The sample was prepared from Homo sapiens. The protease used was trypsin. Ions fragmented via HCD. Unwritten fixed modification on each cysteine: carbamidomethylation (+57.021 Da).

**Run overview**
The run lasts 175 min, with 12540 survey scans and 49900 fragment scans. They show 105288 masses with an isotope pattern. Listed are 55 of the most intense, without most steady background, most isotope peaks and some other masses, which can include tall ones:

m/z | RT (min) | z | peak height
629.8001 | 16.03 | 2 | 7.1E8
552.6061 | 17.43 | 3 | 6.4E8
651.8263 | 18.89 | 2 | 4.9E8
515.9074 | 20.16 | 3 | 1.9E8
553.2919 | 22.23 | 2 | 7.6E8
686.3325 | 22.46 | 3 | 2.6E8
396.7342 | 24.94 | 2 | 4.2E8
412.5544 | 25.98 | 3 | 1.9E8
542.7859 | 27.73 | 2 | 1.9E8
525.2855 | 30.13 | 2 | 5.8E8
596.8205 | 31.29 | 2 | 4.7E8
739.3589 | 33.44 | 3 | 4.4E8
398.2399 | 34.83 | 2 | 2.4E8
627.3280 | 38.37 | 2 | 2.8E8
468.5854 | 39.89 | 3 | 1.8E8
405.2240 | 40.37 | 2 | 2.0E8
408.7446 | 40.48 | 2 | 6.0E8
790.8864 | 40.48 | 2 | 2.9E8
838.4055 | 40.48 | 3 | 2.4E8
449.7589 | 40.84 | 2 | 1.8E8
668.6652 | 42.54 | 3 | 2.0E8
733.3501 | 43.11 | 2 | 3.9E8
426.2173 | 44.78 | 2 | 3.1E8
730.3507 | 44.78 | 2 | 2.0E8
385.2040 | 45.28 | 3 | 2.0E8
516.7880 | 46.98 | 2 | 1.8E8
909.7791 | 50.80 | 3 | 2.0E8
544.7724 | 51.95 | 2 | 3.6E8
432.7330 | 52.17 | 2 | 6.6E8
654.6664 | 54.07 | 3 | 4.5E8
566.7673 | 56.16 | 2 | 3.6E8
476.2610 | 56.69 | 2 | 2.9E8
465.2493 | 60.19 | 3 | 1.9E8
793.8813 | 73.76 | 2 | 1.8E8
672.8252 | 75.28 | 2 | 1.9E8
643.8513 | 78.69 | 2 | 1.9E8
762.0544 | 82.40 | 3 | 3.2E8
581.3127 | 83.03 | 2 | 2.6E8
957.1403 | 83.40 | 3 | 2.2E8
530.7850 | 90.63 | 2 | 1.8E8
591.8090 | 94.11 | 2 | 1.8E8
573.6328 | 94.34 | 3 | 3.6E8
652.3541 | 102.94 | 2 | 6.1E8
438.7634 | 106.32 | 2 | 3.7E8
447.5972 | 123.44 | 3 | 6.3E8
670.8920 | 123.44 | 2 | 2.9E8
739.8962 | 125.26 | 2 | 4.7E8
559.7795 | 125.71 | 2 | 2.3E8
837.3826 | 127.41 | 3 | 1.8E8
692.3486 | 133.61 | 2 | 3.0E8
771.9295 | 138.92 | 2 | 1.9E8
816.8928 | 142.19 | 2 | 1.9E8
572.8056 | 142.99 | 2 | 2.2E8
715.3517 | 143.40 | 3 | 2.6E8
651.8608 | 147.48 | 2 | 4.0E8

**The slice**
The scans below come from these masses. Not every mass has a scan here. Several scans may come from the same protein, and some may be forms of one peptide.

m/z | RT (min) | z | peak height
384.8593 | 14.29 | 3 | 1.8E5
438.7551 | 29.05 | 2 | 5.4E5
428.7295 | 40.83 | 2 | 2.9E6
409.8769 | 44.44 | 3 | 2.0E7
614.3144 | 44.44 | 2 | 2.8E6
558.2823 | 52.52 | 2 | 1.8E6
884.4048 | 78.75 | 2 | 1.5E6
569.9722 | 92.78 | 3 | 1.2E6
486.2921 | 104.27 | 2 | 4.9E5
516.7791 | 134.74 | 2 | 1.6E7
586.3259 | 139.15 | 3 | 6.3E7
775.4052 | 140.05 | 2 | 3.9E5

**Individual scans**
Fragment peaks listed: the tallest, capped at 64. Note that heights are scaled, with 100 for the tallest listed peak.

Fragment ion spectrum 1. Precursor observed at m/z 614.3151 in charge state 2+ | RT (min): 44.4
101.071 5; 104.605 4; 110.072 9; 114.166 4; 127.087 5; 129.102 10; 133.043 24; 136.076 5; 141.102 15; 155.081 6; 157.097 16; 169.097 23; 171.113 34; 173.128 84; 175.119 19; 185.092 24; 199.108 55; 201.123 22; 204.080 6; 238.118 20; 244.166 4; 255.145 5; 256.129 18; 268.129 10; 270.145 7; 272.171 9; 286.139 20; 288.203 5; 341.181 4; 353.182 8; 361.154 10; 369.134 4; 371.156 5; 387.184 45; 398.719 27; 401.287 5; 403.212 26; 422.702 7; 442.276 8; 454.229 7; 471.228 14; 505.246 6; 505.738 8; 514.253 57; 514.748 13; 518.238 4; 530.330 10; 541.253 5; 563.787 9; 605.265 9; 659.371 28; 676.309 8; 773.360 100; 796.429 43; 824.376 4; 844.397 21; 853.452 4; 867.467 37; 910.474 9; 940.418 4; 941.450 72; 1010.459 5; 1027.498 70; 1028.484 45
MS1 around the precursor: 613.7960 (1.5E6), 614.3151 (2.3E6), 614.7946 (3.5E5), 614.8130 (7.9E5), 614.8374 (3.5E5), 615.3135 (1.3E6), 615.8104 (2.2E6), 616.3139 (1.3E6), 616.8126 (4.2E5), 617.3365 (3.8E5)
Peak labels:
175.119 → y1
288.203 → y2
401.287 → y3
530.330 → y4
659.371 → y5
796.429 → y6
398.719 → y6++
867.467 → y7
1027.498 → y8
514.253 → y8++
563.787 → y9++
201.123 → b2
361.154 → b3
940.418 → b8
505.246 → y8-H2O++
505.738 → y8-NH3++
173.128 → a2
369.134 → internal CAH
110.072 → imm(H)
133.043 → imm(C(cam))
Match: TVCAHEELLR (prob. 0.90)
Protein: Microfibrillar-associated protein 2 (MFAP2, P55001)

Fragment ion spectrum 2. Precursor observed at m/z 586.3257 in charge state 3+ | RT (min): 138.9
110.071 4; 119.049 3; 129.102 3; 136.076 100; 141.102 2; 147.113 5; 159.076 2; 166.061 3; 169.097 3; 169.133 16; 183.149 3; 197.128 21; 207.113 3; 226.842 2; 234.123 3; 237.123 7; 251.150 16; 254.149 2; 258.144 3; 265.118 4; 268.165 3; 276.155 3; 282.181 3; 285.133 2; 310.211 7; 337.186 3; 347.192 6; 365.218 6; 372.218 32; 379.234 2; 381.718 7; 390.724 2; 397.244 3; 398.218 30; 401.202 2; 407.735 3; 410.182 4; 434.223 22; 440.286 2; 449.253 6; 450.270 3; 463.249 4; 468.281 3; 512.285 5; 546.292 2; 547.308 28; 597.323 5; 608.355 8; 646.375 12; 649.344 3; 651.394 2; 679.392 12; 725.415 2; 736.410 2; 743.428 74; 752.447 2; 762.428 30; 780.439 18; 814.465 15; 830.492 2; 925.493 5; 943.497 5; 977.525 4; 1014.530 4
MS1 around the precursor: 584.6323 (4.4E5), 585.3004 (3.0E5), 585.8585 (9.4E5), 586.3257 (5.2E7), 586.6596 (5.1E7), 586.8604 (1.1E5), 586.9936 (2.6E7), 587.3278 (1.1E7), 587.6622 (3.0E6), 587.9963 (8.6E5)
Peak labels:
147.113 → y1
276.155 → y2
347.192 → y3
434.223 → y4
547.308 → y5
646.375 → y6
743.428 → y7
372.218 → y7++
814.465 → y8
407.735 → y8++
977.525 → y9
251.150 → b2
398.218 → b3
608.355 → b5
679.392 → b6
780.439 → b7
390.724 → b7++
943.497 → b8
1014.530 → b9
129.102 → y1-H2O
258.144 → y2-H2O
725.415 → y7-H2O
762.428 → b7-H2O
381.718 → b7-H2O++
925.493 → b8-H2O
463.249 → b8-H2O++
651.394 → a6
752.447 → a7
141.102 → internal AP-CO
159.076 → internal SA
169.097 → internal AP
169.133 → internal PV-CO
197.128 → internal PV
237.123 → internal TY-CO
265.118 → internal TY
268.165 → internal APV
282.181 → internal PLA
285.133 → internal HF
310.211 → internal PVI
397.244 → internal PVIS
401.202 → internal ISAE
468.281 → internal PVISA
546.292 → internal PLATY
597.323 → internal PVISAE
110.071 → imm(H)
136.076 → imm(Y)
Match: IHFPLATYAPVISAEK (prob. 0.99)
Protein: Tubulin alpha-1A chain (TUBA1A, Q71U36) (or a close relative)

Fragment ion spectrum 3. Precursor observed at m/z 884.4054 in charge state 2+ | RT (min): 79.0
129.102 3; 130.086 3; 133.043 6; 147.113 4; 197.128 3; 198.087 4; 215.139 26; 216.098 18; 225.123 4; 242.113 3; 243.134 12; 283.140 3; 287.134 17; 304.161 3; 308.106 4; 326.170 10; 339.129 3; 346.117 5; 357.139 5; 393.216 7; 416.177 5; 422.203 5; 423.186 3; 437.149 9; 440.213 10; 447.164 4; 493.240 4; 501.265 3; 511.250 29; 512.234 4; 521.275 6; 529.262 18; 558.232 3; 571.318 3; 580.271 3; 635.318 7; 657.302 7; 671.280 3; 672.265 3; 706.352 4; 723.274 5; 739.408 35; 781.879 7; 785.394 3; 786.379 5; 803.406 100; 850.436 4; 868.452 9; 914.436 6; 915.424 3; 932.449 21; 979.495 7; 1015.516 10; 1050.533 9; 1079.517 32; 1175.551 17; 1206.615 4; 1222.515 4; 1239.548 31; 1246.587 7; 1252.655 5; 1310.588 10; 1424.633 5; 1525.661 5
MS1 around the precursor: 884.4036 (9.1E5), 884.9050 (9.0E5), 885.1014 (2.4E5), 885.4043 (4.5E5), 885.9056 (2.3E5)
Peak labels:
147.113 → y1
393.216 → y3
521.275 → y4
635.318 → y5
706.352 → y6
803.406 → y7
932.449 → y8
1079.517 → y9
1239.548 → y10
1310.588 → y11
1424.633 → y12
243.134 → b2
529.262 → b5
129.102 → y1-H2O
130.086 → y1-NH3
571.318 → y5-CH4SO
739.408 → y7-CH4SO
786.379 → y7-NH3
868.452 → y8-CH4SO
914.436 → y8-H2O
915.424 → y8-NH3
1015.516 → y9-CH4SO
1175.551 → y10-CH4SO
1222.515 → y10-NH3
1246.587 → y11-CH4SO
225.123 → b2-H2O
326.170 → b3-H2O
440.213 → b4-H2O
511.250 → b5-H2O
512.234 → b5-NH3
671.280 → b6-H2O
672.265 → b6-NH3
215.139 → a2
501.265 → a5
198.087 → internal TN-H2O
216.098 → internal TN
283.140 → internal PAN
287.134 → internal TNA
308.106 → internal CF
346.117 → internal NAC
437.149 → internal CFE
447.164 → internal TNAC
558.232 → internal PANQM(ox)
657.302 → internal PANQM(ox)V
133.043 → imm(C(cam))
Match: EITNACFEPANQM(ox)VK (prob. 0.99)
Protein: Tubulin alpha-1A chain (TUBA1A, Q71U36) (or a close relative)

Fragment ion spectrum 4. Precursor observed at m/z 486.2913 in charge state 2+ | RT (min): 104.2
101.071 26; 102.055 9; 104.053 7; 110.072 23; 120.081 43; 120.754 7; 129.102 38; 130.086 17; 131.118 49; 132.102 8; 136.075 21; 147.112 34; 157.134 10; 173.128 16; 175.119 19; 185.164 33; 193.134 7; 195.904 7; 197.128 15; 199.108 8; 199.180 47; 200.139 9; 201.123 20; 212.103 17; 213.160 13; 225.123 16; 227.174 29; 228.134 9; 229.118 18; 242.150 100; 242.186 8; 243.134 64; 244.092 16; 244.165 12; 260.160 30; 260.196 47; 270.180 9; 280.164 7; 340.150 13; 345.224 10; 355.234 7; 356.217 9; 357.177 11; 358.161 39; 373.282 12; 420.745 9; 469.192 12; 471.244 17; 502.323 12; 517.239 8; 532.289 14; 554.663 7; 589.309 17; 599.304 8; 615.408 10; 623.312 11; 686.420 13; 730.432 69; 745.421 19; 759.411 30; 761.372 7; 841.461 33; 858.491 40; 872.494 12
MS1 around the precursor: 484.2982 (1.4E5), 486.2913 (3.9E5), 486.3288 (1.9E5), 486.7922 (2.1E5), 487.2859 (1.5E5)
Peak labels:
147.112 → y1
260.196 → y2
373.282 → y3
502.323 → y4
615.408 → y5
730.432 → y6
858.491 → y7
242.150 → b2
357.177 → b3
599.304 → b5
129.102 → y1-H2O
130.086 → y1-NH3
242.186 → y2-H2O
841.461 → y7-NH3
420.745 → y7-H2O++
225.123 → b2-NH3
340.150 → b3-NH3
356.217 → internal IEI
358.161 → internal DIE
471.244 → internal DIEI
101.071 → imm(Q)
102.055 → imm(E)
Match: IQDIEILK (prob. 0.99)
Protein: Leucine-rich glioma-inactivated protein 1 (LGI1, O95970)

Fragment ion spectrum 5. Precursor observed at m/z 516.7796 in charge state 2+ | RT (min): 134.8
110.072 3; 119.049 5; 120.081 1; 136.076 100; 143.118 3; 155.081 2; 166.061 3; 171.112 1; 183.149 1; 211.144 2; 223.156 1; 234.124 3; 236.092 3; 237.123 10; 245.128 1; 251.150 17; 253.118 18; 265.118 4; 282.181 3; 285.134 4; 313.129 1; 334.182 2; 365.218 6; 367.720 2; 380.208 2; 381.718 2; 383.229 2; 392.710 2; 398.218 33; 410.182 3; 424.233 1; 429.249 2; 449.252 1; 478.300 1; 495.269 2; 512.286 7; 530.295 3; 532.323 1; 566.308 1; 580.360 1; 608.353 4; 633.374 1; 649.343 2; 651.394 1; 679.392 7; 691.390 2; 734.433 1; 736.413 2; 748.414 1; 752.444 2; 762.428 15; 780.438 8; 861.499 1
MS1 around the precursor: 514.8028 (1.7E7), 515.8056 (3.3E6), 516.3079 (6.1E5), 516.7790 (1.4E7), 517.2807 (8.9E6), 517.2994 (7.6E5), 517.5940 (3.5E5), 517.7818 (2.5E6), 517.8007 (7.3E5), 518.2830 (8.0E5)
Against scan 2, this peptide measures about 724.41 Da lighter. The peaks in common include scan 2's b2, b3, b5, b6 and b7. Shifted by that mass: that scan's y9 to 253.118 (y2 here).
Peak labels:
253.118 → y2
251.150 → b2
398.218 → b3
495.269 → b4
608.353 → b5
679.392 → b6
780.438 → b7
380.208 → b3-H2O
762.428 → b7-H2O
381.718 → b7-H2O++
223.156 → a2
580.360 → a5
651.394 → a6
752.444 → a7
183.149 → internal PL-CO
211.144 → internal PL
237.123 → internal TY-CO
245.128 → internal FP
265.118 → internal TY
282.181 → internal PLA
285.134 → internal HF
383.229 → internal PLAT
429.249 → internal FPLA
110.072 → imm(H)
120.081 → imm(F)
136.076 → imm(Y)
Match: IHFPLATYA (prob. 0.99)
Protein: Tubulin alpha-1A chain (TUBA1A, Q71U36) (or a close relative)

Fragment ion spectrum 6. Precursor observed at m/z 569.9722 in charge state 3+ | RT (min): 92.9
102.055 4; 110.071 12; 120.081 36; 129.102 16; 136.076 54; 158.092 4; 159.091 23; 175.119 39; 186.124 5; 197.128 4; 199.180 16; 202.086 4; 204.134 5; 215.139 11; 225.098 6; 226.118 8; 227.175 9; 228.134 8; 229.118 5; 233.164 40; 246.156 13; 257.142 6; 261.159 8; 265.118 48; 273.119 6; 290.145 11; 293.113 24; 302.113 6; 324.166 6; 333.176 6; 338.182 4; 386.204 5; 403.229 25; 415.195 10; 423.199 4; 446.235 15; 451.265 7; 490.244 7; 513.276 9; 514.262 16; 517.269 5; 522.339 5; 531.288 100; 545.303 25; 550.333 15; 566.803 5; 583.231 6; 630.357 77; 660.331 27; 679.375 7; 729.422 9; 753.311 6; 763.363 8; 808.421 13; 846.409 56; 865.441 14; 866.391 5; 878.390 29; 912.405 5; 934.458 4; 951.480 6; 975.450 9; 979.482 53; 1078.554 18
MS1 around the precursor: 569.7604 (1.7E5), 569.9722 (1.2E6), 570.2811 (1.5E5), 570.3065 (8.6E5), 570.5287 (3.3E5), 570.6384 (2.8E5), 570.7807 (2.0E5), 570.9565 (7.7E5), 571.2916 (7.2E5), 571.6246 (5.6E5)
Peak labels:
175.119 → y1
290.145 → y2
403.229 → y3
531.288 → y4
630.357 → y5
729.422 → y6
227.175 → b2
451.265 → b4
550.333 → b5
679.375 → b6
808.421 → b7
865.441 → b8
979.482 → b9
490.244 → b9++
1078.554 → b10
158.092 → y1-NH3
273.119 → y2-NH3
386.204 → y3-NH3
513.276 → y4-H2O
514.262 → y4-NH3
257.142 → y4-H2O++
199.180 → a2
522.339 → a5
225.098 → internal SH
228.134 → internal VQ
229.118 → internal VE
324.166 → internal SHV
338.182 → internal LSH
102.055 → imm(E)
110.071 → imm(H)
Match: ILSHVEEGNVVQLDR (prob. 0.99)
Protein: Diacylglycerol kinase zeta (DGKZ, Q13574)
Probable co-eluting peptide: YEWDVAEAR [z=2] - y2 246.156, b2 293.113, y4 446.235, y5 545.303, y6 660.331, y7 846.409, y8 975.450

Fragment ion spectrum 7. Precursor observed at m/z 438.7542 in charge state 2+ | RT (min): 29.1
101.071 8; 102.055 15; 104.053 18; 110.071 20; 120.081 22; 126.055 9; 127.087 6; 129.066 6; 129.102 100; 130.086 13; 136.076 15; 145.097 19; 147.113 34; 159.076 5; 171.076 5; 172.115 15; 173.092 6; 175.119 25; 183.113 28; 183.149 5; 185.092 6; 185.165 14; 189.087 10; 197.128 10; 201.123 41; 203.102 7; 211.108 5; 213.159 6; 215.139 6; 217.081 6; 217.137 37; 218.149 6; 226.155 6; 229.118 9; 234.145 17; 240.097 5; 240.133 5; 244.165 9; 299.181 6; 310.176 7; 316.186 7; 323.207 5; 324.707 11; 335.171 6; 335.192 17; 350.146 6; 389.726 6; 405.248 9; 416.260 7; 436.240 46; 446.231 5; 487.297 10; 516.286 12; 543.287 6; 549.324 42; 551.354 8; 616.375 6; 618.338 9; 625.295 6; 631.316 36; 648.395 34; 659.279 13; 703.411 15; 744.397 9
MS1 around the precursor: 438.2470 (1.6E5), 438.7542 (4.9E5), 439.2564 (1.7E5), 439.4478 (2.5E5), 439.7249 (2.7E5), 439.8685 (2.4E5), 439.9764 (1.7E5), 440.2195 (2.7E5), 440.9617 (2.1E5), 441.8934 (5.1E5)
Peak labels:
147.113 → y1
234.145 → y2
335.192 → y3
436.240 → y4
549.324 → y5
648.395 → y6
229.118 → b2
129.102 → y1-H2O
130.086 → y1-NH3
316.186 → y6-NH3++
211.108 → b2-H2O
310.176 → b3-H2O
102.055 → a1
201.123 → a2
Match: EVVLTTSK (prob. 0.99)
Protein: Diacylglycerol kinase zeta (DGKZ, Q13574)

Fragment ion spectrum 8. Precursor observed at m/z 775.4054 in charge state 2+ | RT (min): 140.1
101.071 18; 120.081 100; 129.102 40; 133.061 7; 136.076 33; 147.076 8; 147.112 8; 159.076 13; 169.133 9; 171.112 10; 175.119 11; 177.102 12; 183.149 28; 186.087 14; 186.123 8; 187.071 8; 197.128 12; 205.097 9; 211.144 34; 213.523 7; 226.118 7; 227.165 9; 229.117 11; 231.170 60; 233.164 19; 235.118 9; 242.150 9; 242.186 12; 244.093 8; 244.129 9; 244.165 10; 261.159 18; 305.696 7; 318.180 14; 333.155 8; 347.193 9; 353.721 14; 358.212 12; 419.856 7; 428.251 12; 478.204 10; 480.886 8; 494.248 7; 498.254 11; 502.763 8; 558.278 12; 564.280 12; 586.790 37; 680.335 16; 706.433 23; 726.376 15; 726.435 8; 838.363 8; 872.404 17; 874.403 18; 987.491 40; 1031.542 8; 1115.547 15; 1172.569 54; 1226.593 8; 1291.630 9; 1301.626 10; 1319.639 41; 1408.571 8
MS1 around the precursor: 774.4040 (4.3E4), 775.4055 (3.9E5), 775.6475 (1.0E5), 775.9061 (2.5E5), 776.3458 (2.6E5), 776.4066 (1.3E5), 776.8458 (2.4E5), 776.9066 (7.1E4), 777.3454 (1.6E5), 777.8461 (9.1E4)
Peak labels:
231.170 → y2
242.186 → b2
428.251 → b4
874.403 → b8
987.491 → b9
494.248 → b9++
1115.547 → b10
558.278 → b10++
1172.569 → b11
586.790 → b11++
1319.639 → b12
1301.626 → b12-H2O
318.180 → internal GFL
333.155 → internal QGF
101.071 → imm(Q)
120.081 → imm(F)
Match: KLADQCTGLQGFLV (prob. 0.99)
Protein: Tubulin alpha-1A chain (TUBA1A, Q71U36) (or a close relative)

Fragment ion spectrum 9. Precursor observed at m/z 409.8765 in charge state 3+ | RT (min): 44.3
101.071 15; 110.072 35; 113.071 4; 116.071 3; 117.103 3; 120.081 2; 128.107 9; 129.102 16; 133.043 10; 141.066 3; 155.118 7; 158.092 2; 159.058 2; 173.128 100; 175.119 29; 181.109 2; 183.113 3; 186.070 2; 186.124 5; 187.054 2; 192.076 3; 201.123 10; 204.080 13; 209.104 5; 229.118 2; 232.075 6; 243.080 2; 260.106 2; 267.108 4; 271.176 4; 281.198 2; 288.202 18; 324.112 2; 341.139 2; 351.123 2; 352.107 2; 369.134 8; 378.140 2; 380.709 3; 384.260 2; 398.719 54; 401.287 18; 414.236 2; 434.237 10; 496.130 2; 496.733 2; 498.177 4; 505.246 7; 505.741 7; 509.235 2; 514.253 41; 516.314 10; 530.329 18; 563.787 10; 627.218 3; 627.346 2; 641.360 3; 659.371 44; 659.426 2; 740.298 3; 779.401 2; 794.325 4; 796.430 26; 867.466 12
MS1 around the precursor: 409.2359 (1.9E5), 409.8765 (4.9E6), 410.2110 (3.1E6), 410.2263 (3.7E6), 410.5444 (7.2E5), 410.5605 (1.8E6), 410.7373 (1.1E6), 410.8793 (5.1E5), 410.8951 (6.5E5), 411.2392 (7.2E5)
Same neutral mass as scan 1, at another charge and at about the same time. The peaks in common include that scan's y3, y4, y5, y6, y6++, y7, y8++ and y9++.
Peak labels:
175.119 → y1
288.202 → y2
401.287 → y3
530.329 → y4
659.371 → y5
796.430 → y6
398.719 → y6++
867.466 → y7
434.237 → y7++
514.253 → y8++
563.787 → y9++
201.123 → b2
158.092 → y1-NH3
271.176 → y2-NH3
384.260 → y3-NH3
641.360 → y5-H2O
779.401 → y6-NH3
505.246 → y8-H2O++
505.741 → y8-NH3++
183.113 → b2-H2O
173.128 → a2
181.109 → internal AH-CO
204.080 → internal CA-CO
209.104 → internal AH
232.075 → internal CA
260.106 → internal VC
267.108 → internal HE
369.134 → internal CAH
498.177 → internal CAHE
509.235 → internal HEEL
110.072 → imm(H)
133.043 → imm(C(cam))
Match: TVCAHEELLR (prob. 0.99)
Protein: Microfibrillar-associated protein 2 (MFAP2, P55001)

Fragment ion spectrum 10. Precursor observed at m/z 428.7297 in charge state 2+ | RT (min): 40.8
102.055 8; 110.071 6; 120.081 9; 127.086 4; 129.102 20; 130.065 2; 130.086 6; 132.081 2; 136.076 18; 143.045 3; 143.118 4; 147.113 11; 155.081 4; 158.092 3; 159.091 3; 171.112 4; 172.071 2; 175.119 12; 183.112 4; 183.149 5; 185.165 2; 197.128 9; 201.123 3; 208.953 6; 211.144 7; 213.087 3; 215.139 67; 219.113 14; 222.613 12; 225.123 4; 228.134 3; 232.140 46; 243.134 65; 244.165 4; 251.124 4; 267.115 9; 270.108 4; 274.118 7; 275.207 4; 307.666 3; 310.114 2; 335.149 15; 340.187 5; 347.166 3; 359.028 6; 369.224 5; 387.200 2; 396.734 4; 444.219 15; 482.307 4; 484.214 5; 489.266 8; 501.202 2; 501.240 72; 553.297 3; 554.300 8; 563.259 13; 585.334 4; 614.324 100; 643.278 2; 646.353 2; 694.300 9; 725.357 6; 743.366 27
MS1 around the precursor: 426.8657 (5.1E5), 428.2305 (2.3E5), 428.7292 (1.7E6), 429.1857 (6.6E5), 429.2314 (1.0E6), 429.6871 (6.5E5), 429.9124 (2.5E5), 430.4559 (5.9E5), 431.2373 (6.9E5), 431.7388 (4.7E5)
Peak labels:
175.119 → y1
614.324 → y5
307.666 → y5++
743.366 → y6
243.134 → b2
158.092 → y1-NH3
725.357 → y6-H2O
225.123 → b2-H2O
215.139 → a2
102.055 → imm(E)
Match: LEDPVQR (prob. 0.45); IELNDPR (prob. 0.10)

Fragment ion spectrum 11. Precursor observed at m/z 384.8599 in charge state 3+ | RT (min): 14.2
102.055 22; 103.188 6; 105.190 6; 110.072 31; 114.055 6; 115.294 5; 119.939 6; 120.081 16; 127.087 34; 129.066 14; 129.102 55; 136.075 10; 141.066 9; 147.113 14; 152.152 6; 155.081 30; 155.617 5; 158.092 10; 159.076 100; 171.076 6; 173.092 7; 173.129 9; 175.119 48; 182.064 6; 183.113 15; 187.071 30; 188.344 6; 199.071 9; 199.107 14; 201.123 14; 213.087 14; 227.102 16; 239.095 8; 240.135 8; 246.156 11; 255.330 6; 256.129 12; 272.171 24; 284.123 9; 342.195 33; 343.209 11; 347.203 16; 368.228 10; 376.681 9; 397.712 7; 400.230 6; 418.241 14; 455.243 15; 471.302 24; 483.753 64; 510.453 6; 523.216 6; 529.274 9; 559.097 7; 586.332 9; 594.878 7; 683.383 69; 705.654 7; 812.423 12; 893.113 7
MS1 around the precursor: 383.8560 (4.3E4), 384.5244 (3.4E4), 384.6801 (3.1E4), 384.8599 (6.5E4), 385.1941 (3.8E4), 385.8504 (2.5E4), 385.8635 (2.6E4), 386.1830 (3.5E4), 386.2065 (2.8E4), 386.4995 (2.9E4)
Peak labels:
175.119 → y1
272.171 → y2
343.209 → y3
471.302 → y4
586.332 → y5
683.383 → y6
342.195 → y6++
812.423 → y7
455.243 → y8++
483.753 → y9++
187.071 → b2
158.092 → y1-NH3
397.712 → y7-H2O++
159.076 → a2
127.087 → internal GP-CO
129.066 → internal AG
155.081 → internal GP
199.107 → internal PE-CO
213.087 → internal PD
227.102 → internal PE
284.123 → internal GPE
102.055 → imm(E)
Match: DAGPEPDKAPR (prob. 0.99)
Protein: Diacylglycerol kinase zeta (DGKZ, Q13574)

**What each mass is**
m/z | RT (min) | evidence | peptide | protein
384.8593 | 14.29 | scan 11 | DAGPEPDKAPR | DGKZ
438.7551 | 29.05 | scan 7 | EVVLTTSK | DGKZ
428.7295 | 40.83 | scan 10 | LEDPVQR (only a guess) | -
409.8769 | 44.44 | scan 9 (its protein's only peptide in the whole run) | TVCAHEELLR | MFAP2 (rests on one peptide)
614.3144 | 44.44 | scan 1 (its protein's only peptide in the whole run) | TVCAHEELLR | MFAP2 (rests on one peptide)
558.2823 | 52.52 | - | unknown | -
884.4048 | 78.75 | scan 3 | EITNACFEPANQM(ox)VK | TUBA1A (or a close relative)
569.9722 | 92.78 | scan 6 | ILSHVEEGNVVQLDR | DGKZ
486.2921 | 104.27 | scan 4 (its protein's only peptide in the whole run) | IQDIEILK | LGI1 (rests on one peptide)
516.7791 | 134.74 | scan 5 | IHFPLATYA | TUBA1A (or a close relative)
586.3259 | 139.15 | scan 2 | IHFPLATYAPVISAEK | TUBA1A (or a close relative)
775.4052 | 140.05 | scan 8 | KLADQCTGLQGFLV | TUBA1A (or a close relative)

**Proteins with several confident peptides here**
- Scans 2, 3, 5 and 8: 4 peptides of Tubulin alpha-1A chain (TUBA1A, Q71U36). These scans cover residues 124-137, 265-280 and 290-304 of its 451 residues. Each could also come from a close relative.
- Scans 6, 7 and 11: 3 peptides of Diacylglycerol kinase zeta (DGKZ, Q13574). These scans cover residues 28-38, 404-418 and 586-593 of its 928 residues.